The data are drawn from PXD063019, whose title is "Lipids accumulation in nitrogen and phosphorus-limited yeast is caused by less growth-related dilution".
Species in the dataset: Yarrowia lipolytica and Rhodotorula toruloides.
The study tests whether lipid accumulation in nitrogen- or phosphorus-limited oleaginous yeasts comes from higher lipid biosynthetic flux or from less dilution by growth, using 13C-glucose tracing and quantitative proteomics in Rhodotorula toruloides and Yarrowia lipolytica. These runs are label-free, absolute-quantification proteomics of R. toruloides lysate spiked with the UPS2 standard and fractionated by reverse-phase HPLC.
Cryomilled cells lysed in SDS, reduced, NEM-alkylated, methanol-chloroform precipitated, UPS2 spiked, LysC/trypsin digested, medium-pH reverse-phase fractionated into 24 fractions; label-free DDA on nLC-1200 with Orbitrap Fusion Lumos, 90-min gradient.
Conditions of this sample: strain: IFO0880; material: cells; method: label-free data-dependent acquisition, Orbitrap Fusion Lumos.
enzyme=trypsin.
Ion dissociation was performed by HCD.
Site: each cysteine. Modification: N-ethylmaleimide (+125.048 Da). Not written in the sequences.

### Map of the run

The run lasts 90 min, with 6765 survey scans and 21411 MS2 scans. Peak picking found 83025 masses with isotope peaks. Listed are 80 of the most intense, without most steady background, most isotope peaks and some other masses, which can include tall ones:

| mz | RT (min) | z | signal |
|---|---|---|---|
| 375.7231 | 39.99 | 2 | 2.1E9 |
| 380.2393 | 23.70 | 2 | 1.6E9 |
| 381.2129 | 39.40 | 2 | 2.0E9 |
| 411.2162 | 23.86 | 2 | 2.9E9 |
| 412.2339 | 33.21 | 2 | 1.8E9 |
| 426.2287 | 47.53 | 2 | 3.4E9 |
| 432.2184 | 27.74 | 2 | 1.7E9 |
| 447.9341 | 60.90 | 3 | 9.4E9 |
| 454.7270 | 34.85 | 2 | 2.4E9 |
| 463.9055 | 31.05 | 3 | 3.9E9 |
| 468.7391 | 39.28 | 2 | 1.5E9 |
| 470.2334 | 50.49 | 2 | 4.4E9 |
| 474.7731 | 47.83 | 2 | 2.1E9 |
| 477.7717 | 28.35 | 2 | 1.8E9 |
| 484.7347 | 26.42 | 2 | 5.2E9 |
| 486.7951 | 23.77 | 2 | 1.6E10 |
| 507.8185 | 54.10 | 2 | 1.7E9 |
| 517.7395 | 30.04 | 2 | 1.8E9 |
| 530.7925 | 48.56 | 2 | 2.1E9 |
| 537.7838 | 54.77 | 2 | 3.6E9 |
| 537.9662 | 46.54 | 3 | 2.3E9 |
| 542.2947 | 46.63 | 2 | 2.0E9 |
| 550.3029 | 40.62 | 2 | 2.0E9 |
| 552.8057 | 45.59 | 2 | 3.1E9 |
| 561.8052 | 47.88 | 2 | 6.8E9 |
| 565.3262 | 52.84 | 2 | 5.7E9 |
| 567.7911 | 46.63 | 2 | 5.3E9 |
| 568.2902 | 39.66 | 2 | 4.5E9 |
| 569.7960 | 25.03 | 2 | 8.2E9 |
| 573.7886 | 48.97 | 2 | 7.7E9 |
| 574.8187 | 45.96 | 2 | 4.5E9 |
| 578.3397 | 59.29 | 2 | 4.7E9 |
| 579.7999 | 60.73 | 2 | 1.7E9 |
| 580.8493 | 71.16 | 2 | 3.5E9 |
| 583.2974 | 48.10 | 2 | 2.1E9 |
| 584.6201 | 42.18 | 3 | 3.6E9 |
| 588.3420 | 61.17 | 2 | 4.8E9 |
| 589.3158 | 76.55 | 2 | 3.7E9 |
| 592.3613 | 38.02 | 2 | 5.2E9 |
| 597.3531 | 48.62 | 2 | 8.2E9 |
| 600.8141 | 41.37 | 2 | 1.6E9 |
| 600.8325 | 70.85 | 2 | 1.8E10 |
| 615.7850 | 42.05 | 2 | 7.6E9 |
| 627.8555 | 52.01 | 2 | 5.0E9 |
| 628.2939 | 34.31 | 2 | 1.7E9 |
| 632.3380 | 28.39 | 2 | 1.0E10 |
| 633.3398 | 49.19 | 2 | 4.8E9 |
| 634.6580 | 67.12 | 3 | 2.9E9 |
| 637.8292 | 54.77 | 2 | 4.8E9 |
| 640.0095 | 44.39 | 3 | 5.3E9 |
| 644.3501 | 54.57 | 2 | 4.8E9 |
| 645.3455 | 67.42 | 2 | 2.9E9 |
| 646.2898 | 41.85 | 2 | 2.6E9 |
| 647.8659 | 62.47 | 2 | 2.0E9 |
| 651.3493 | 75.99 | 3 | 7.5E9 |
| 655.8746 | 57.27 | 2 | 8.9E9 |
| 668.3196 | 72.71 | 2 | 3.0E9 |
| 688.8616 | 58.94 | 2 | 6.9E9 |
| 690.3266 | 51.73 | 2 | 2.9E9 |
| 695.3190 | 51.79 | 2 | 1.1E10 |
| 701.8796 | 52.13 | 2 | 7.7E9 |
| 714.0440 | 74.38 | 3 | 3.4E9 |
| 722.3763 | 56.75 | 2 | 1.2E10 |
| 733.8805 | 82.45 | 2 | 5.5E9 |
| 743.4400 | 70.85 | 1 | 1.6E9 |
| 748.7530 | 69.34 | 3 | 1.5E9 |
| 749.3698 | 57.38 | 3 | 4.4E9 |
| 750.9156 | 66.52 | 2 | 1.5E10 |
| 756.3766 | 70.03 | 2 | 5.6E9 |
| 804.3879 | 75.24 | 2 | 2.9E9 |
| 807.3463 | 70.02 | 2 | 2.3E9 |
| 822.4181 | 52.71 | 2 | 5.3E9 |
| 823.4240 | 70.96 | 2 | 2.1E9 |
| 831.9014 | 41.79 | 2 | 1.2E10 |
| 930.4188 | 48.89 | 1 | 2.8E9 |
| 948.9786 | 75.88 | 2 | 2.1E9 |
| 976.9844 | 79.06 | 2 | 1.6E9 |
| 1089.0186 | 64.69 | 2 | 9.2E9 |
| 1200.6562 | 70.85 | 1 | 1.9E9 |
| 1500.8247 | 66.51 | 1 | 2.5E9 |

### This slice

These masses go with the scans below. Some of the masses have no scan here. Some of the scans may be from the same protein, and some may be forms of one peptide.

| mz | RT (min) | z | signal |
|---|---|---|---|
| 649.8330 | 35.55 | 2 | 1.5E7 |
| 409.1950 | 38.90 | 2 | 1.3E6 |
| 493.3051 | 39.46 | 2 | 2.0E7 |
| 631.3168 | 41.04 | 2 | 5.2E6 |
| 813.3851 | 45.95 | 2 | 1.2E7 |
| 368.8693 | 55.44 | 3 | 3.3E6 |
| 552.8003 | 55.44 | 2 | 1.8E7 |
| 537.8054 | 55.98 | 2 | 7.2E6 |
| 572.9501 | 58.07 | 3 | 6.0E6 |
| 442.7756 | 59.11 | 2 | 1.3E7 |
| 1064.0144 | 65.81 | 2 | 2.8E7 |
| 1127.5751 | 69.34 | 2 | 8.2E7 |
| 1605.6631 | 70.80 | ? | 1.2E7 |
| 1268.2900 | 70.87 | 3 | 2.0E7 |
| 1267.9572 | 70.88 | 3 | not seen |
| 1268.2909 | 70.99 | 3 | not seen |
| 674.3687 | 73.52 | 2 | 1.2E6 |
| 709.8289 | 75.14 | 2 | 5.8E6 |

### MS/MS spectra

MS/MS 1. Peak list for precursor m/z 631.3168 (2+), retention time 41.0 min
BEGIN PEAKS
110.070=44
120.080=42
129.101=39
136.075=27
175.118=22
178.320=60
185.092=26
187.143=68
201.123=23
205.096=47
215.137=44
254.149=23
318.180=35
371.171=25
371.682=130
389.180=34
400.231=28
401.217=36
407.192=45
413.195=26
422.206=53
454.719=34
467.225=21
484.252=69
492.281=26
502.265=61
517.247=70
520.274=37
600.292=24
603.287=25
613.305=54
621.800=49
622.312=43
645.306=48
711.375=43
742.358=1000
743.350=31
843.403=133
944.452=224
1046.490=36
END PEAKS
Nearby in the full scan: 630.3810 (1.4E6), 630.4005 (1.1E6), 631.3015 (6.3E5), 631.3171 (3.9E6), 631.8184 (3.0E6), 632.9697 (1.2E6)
Sequences that fit: {"FGITTPGAGGGGGGR": "secure"}
Assignments:
742.358  y10
944.452  y12
843.403  y11
371.682  y10 2+
517.247  y7
187.143  IT-CO internal
502.265  b5-H2O
422.206  y11 2+
645.306  y9
205.096  b2
215.137  IT internal
622.312  precursor-H2O 2+
120.080  immonium F
520.274  b5
401.217  b4-H2O
318.180  b3
492.281  a5
175.118  y1

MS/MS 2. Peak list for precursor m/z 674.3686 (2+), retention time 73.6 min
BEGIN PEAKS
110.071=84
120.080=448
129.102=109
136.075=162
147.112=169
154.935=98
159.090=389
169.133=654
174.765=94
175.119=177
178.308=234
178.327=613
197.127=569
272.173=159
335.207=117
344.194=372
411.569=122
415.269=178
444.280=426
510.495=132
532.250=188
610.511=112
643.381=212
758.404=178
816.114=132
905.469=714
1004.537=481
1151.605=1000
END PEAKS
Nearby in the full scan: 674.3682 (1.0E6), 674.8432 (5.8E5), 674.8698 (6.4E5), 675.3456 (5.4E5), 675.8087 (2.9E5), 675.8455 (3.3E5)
Sequences that fit: {"PVFVFDGAAPSLK": "secure"}
Assignments:
1151.605  y11
905.469  y9
169.133  a2
197.127  b2
1004.537  y10
120.080  immonium F
444.280  y4
344.194  b3
643.381  y7
758.404  y8
147.112  y1
129.102  y1-H2O

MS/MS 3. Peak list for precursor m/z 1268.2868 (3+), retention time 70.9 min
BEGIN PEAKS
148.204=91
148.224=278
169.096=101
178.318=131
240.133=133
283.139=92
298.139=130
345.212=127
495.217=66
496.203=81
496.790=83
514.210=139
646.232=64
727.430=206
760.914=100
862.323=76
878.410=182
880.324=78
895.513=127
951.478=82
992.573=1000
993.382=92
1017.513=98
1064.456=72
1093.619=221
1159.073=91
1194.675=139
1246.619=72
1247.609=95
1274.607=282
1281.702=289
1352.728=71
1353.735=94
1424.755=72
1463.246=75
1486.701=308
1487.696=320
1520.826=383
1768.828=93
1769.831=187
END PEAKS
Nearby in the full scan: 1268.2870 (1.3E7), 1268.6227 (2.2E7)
Sequences that fit: {"AYSVDWRPEGLPDPN[+0.9840]APAESEPAASTTPPAPLATPTK": "favoured", "AYSVDWRPEGLPDPNAPAESEPAASTTPPAPLATPTK picked at isotope +1": "outside chance"}
Deamidation and a 13C precursor both add about 1 Da.
Assignments for the leading candidate:
992.573  y10
1520.826  y16
1487.696  b13 M+1
1486.701  b13
1281.702  y13
1274.607  b11
1093.619  y11
727.430  y7
1769.831  b16
878.410  b7
514.210  PAESE internal
1194.675  y12
240.133  APA internal
298.139  PAE internal
345.212  y3
895.513  y9
169.096  AP internal
760.914  y16 2+
1017.513  y21 2+
1353.735  y14 M+1
1159.073  y24 2+
496.790  y10 2+
496.203  PDPN[+0.9840]A internal
1246.619  a11
1352.728  y14

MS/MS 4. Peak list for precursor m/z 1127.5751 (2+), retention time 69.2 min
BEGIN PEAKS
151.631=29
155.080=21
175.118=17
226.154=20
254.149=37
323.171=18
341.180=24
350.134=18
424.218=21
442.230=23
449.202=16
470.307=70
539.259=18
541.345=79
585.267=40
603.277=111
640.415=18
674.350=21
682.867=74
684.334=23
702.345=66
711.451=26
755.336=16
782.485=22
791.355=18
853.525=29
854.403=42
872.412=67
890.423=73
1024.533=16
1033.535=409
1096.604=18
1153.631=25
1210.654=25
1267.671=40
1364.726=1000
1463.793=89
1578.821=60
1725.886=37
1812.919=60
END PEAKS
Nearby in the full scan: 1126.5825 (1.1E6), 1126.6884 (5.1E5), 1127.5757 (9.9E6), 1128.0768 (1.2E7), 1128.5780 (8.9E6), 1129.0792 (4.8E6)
Sequences that fit: {"STPGVSFDVPGGGGGEAAAVAPVVR": "secure"}
Assignments:
1364.726  y16
1033.535  y23 2+
603.277  PGVSFD internal
1463.793  y17
541.345  y5
682.867  y16 2+
890.423  b9
470.307  y4
872.412  b9-H2O
1578.821  y18
1812.919  y20
1267.671  y15
1725.886  y19
254.149  PGV internal
853.525  y9
711.451  y7
1153.631  y13
1210.654  y14
341.180  PGVS internal
442.230  b5
782.485  y8
155.080  PG internal
674.350  y16-NH3 2+
424.218  b5-H2O
350.134  SFD internal
640.415  y6
1096.604  y12
791.355  b8
175.118  y1
1024.533  y23-H2O 2+
449.202  VSFD internal

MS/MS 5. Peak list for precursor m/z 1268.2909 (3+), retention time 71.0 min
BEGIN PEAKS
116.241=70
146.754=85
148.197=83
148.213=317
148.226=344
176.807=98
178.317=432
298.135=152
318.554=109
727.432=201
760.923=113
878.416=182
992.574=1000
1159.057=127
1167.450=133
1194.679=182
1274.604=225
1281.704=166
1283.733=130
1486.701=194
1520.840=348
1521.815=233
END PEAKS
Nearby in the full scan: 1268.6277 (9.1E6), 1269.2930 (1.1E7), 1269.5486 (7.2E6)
Sequences that fit: {"AYSVDWRPEGLPDPNAPAESEPAASTTPPAPLATPTK picked at isotope +1": "uncertain"}
Assignments:
992.574  y10
1520.840  y16
1274.604  b11
727.432  y7
1486.701  b13
878.416  b7
1194.679  y12
1281.704  y13
760.923  y16 2+

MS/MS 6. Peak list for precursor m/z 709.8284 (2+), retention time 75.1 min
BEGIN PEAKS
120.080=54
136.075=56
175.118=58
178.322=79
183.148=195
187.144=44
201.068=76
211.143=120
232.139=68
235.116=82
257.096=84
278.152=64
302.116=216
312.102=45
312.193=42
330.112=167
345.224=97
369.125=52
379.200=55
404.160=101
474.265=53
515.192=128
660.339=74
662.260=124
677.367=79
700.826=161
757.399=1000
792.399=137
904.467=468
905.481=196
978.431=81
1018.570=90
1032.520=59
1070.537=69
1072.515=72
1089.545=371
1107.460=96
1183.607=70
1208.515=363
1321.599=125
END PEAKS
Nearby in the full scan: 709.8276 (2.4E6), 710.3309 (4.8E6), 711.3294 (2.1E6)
Sequences that fit: {"CTGQFPWELGR": "secure"}
Assignments:
757.399  y6
904.467  y7
1089.545  y9
302.116  a2
330.112  b2
700.826  precursor-H2O 2+
515.192  b4
662.260  b5
345.224  y3
201.068  a1
660.339  y5
1072.515  y9-NH3
232.139  y2
1032.520  y8
175.118  y1
379.200  y6 2+
120.080  immonium F
474.265  y4
369.125  b3-H2O
312.102  b2-H2O
Looks chimeric with: GETLLLDGQFVAR, 2+, precursor 709.88. Ions: y6 677.367, y7 792.399, y8 905.481, y9 1018.570

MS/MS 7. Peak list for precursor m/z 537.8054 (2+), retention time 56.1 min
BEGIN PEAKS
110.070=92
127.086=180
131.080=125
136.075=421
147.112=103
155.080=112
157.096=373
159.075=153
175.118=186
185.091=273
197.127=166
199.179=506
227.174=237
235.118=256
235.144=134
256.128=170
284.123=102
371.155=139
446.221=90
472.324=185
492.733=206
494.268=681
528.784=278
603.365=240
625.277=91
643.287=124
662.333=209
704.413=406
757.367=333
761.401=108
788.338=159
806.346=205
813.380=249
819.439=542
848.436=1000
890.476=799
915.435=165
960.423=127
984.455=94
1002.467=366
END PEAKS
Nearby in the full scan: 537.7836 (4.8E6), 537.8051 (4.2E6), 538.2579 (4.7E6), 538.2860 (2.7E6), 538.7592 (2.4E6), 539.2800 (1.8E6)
Sequences that fit: {"LLSVTDELGK": "favoured"}
Assignments:
848.436  y8
199.179  a2
227.174  b2
662.333  y6
761.401  y7
147.112  y1

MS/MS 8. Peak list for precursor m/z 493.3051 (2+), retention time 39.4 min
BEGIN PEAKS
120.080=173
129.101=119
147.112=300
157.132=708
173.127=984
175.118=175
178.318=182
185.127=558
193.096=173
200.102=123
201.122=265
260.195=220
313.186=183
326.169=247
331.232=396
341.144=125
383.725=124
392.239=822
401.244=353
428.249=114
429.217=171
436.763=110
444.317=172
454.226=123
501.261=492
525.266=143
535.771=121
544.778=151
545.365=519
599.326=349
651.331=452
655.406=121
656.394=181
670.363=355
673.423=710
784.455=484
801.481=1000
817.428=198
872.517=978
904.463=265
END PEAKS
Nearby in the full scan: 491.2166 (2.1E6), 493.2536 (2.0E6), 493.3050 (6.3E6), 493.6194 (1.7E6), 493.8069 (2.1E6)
Sequences that fit: {"LAQQTLALK": "secure"}
Assignments:
801.481  y7
872.517  y8
392.239  y7-H2O 2+
673.423  y6
157.132  a2
185.127  b2
545.365  y5
784.455  y7-NH3
331.232  y3
401.244  y7 2+
147.112  y1
260.195  y2
313.186  b3
656.394  y6-NH3
444.317  y4
525.266  b5-NH3
200.102  AQ internal
655.406  y6-H2O
129.101  y1-H2O
428.249  y8-NH3 2+
436.763  y8 2+

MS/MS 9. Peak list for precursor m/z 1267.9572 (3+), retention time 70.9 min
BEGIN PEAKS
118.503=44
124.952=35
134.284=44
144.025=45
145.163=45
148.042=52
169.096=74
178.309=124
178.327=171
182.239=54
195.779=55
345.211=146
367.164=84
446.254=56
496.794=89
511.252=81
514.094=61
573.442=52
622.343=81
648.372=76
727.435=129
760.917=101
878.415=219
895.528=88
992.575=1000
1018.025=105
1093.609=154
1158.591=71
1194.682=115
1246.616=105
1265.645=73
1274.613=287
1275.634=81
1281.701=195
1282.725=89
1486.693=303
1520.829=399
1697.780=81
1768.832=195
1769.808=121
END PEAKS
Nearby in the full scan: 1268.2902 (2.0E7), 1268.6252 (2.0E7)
Sequences that fit: {"AYSVDWRPEGLPDPNAPAESEPAASTTPPAPLATPTK": "probable"}
Assignments:
992.575  y10
1520.829  y16
1486.693  b13
1274.613  b11
878.415  b7
1281.701  y13
1768.832  b16
1093.609  y11
345.211  y3
727.435  y7
1194.682  y12
1246.616  a11
760.917  y16 2+
496.794  y10 2+
895.528  y9
1697.780  b15
169.096  AP internal
1158.591  y24 2+
446.254  y4

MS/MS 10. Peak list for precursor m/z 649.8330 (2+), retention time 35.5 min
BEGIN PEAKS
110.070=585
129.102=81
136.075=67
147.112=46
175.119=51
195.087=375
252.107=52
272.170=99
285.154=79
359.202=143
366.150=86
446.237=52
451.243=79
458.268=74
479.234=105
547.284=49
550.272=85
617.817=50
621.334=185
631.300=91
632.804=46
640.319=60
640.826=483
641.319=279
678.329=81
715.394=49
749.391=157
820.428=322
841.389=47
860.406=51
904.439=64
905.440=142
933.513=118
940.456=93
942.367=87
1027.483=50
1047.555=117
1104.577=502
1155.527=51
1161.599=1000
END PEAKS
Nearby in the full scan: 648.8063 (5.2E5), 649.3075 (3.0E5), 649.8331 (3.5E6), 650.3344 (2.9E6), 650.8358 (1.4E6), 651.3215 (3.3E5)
Sequences that fit: {"HGGNLAQYVSPR": "secure"}
Assignments:
1161.599  y11
110.070  immonium H
1104.577  y10
640.826  precursor-H2O 2+
195.087  b2
820.428  y7
641.319  precursor-NH3 2+
621.334  y5
749.391  y6
359.202  y3
933.513  y8
1047.555  y9
479.234  b5
272.170  y2
940.456  b9
366.150  b4
550.272  b6
678.329  b7
285.154  GNL internal
451.243  a5
458.268  y4
136.075  immonium Y
252.107  b3
175.119  y1
1027.483  b10
841.389  b8

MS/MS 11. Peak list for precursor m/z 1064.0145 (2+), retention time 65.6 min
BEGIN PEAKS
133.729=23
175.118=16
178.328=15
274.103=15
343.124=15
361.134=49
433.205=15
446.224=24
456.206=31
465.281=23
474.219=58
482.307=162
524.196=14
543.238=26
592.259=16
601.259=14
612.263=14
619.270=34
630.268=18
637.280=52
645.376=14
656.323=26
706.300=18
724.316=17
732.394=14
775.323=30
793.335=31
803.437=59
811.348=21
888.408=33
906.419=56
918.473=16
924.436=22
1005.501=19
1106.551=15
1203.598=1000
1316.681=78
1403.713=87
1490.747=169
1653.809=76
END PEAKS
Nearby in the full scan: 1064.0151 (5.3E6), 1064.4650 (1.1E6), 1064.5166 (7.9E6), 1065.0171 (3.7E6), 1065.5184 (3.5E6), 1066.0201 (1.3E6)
Sequences that fit: {"SSADLYSSIPTSDASYPPIR": "probable", "SSADIYSSIPTSDASYPPIR": "outside chance"}
These differ only by I and L, which have the same mass.
Assignments for the leading candidate:
1203.598  y11
1490.747  y14
482.307  y4
1403.713  y13
1316.681  y12
1653.809  y15
803.437  y7
474.219  b5
906.419  b9-H2O
637.280  b6
361.134  b4
619.270  b6-H2O
456.206  b5-H2O
793.335  b8-H2O
446.224  a5
465.281  y4-NH3
924.436  b9
811.348  b8
1005.501  y9
706.300  b7-H2O
724.316  b7
918.473  y8
175.118  y1
1106.551  y10
343.124  b4-H2O
274.103  SAD internal
645.376  y5
732.394  y6

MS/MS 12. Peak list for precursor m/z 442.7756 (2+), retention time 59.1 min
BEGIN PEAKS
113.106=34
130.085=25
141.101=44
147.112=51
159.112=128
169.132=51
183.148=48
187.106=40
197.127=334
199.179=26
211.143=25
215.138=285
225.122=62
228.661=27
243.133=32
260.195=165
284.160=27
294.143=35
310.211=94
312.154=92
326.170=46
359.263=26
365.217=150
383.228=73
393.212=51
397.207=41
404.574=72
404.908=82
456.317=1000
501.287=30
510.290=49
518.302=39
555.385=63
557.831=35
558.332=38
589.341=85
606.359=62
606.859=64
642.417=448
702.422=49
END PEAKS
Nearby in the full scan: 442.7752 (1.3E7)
Sequences that fit: {"ELSVPVLK": "secure"}
Assignments:
456.317  y4
642.417  y6
197.127  VP internal
215.138  a2
260.195  y2
159.112  SV-CO internal
310.211  PVL internal
312.154  b3-H2O
383.228  SVPV internal
555.385  y5
225.122  b2-H2O
147.112  y1
169.132  VP-CO internal
187.106  SV internal
243.133  b2
228.661  y4 2+
284.160  SVP internal
359.263  y3
130.085  y1-NH3

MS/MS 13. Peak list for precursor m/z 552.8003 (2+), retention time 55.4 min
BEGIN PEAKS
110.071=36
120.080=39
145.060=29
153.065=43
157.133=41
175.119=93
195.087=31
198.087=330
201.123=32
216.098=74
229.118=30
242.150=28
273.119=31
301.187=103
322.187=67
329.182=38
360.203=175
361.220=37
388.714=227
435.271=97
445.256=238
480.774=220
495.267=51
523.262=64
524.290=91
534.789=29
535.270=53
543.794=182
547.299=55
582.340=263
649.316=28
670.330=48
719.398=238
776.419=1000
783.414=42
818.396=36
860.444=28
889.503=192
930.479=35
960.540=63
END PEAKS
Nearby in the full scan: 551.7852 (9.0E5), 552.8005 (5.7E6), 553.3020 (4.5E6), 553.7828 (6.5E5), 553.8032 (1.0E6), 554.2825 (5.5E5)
Sequences that fit: {"GSAIGHFIFR": "secure"}
Assignments:
776.419  y6
198.087  b3-H2O
582.340  y4
719.398  y5
445.256  y7 2+
388.714  y6 2+
480.774  y8 2+
889.503  y7
543.794  precursor-H2O 2+
360.203  y5 2+
301.187  a4
435.271  y3
175.119  y1
524.290  y9 2+
216.098  b3
322.187  y2
523.262  b6
960.540  y8
495.267  a6
670.330  b7
783.414  b8
120.080  immonium F
329.182  b4
110.071  immonium H
930.479  b9
195.087  GH internal
145.060  b2
242.150  AIG internal

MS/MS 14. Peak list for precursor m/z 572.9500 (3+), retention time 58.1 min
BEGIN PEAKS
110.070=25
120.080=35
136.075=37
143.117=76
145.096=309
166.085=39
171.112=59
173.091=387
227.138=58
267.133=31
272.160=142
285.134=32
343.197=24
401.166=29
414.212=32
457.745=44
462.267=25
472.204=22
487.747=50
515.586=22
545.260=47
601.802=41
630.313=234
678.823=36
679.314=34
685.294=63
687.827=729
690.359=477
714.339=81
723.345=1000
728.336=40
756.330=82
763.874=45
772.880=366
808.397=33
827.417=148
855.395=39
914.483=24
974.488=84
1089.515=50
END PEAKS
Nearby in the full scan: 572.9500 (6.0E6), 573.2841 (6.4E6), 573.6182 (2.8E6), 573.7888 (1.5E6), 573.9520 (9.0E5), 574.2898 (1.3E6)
Sequences that fit: {"TAVAN[+0.9840]GLDFHPMTVSR": "secure"}
Assignments:
723.345  y13 2+
687.827  y12 2+
690.359  y6
173.091  b2
772.880  y14 2+
145.096  a2
630.313  y11 2+
827.417  y7
272.160  b3
974.488  y8
714.339  y13-H2O 2+
143.117  AV-CO internal
171.112  AV internal
487.747  y8 2+
1089.515  y9
545.260  y9 2+
763.874  y14-H2O 2+
601.802  y10 2+
678.823  b13 2+
120.080  immonium F
679.314  y12-NH3 2+
808.397  y15 2+
414.212  y7 2+
285.134  FH internal
401.166  N[+0.9840]GLD internal
110.070  immonium H
462.267  y4
343.197  b4
515.586  y14 3+

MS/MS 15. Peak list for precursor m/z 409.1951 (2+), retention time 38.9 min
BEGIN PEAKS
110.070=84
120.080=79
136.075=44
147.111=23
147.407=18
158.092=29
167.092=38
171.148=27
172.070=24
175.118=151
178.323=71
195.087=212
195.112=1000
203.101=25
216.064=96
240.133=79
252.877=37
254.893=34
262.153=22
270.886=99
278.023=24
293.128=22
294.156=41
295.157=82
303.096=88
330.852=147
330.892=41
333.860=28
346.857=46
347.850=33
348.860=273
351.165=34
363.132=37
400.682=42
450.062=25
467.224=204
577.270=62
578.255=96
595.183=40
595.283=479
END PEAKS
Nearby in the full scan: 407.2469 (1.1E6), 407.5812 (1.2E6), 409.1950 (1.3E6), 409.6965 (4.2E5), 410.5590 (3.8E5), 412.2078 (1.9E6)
Sequences that fit: no confident match

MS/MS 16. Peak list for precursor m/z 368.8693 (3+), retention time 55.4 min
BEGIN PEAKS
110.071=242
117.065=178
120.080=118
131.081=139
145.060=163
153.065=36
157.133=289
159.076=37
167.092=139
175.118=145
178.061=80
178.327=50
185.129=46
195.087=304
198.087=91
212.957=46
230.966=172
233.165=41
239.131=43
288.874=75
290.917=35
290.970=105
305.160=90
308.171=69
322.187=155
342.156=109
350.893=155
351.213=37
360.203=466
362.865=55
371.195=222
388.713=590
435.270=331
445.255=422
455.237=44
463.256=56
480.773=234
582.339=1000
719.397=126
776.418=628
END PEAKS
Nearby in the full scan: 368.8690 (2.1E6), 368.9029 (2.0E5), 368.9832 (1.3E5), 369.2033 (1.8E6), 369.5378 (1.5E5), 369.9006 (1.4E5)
The same neutral mass as scan 13, in a different charge state and at about the same time. Recurring here: that scan's y3, y4, y5, y5 2+, y6, y6 2+, y7 2+ and y8 2+.
Sequences that fit: {"GSAIGHFIFR": "secure"}
Assignments:
582.339  y4
776.418  y6
388.713  y6 2+
360.203  y5 2+
445.255  y7 2+
435.270  y3
195.087  GH internal
157.133  AI-CO internal
110.071  immonium H
480.773  y8 2+
117.065  a2
145.060  b2
322.187  y2
175.118  y1
131.081  SA-CO internal
167.092  GH-CO internal
719.397  y5
120.080  immonium F
342.156  GHF internal
198.087  b3-H2O
305.160  y2-NH3
308.171  IGH internal
362.865  precursor-H2O 3+
185.129  AI internal
455.237  IGHF internal
159.076  SA internal

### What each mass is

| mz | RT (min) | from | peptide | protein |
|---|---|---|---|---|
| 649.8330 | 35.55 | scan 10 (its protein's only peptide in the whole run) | HGGNLAQYVSPR | Glycosyltransferase family 90 protein (A0A2T0A023) (rests on one peptide) |
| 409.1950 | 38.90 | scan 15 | unknown | - |
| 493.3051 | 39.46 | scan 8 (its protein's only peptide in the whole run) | LAQQTLALK | Autophagy-related protein 16 domain protein (A0A511KJT0) (rests on one peptide) |
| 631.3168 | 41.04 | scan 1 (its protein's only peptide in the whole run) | FGITTPGAGGGGGGR | Protein PNS1 (A0A2T0ACA5) (rests on one peptide) |
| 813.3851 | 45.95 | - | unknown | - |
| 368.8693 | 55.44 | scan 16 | GSAIGHFIFR | BY PROTMAP: gi|647402510|emb|CDR48743.1| RHTO0S20e00408g1_1 [Rhodosporidium toruloides] (A0A0K3CQA9) |
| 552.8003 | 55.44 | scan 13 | GSAIGHFIFR | BY PROTMAP: gi|647402510|emb|CDR48743.1| RHTO0S20e00408g1_1 [Rhodosporidium toruloides] (A0A0K3CQA9) |
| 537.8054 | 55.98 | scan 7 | LLSVTDELGK (uncertain) | CCR4-NOT transcriptional complex subunit CAF120 (A0A511KAB9), if the peptide is right |
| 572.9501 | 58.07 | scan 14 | TAVAN[+0.9840]GLDFHPMTVSR | BY PROTMAP: gi|647402510|emb|CDR48743.1| RHTO0S20e00408g1_1 [Rhodosporidium toruloides] (A0A0K3CQA9) |
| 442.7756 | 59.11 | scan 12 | ELSVPVLK | BY PROTMAP: gi|647402510|emb|CDR48743.1| RHTO0S20e00408g1_1 [Rhodosporidium toruloides] (A0A0K3CQA9) |
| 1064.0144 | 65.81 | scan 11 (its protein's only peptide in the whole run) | SSADLYSSIPTSDASYPPIR | glucan 1,3-beta-glucosidase (A0A0K3C9I2) (rests on one peptide) |
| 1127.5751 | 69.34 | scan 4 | STPGVSFDVPGGGGGEAAAVAPVVR | BY PROTMAP: gi|647402510|emb|CDR48743.1| RHTO0S20e00408g1_1 [Rhodosporidium toruloides] (A0A0K3CQA9) |
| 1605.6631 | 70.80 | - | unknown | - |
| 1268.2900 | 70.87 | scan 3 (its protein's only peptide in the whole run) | AYSVDWRPEGLPDPN[+0.9840]APAESEPAASTTPPAPLATPTK (uncertain) | Regulator of Vps4 activity in the MVB pathway-domain containing protein (A0A0K3C885) (rests on one peptide) |
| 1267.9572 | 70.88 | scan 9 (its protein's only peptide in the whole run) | AYSVDWRPEGLPDPNAPAESEPAASTTPPAPLATPTK | Regulator of Vps4 activity in the MVB pathway-domain containing protein (A0A0K3C885) (rests on one peptide) |
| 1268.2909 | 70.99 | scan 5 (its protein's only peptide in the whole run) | AYSVDWRPEGLPDPNAPAESEPAASTTPPAPLATPTK picked at isotope +1 (uncertain) | Regulator of Vps4 activity in the MVB pathway-domain containing protein (A0A0K3C885), if the peptide is right (rests on one peptide) |
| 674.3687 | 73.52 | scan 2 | PVFVFDGAAPSLK | CCR4-NOT transcriptional complex subunit CAF120 (A0A511KAB9) |
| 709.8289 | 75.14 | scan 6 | CTGQFPWELGR | Prephenate dehydrogenase (A0A2T0A626) |

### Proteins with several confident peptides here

- Scans 4, 12, 13, 14 and 16: 4 peptides of BY PROTMAP: gi|647402510|emb|CDR48743.1| RHTO0S20e00408g1_1 [Rhodosporidium toruloides] (FGENESH: predicted gene_15.14, A0A0K3CQA9). These scans cover residues 77-84, 197-221 and 734-759 of its 974 residues.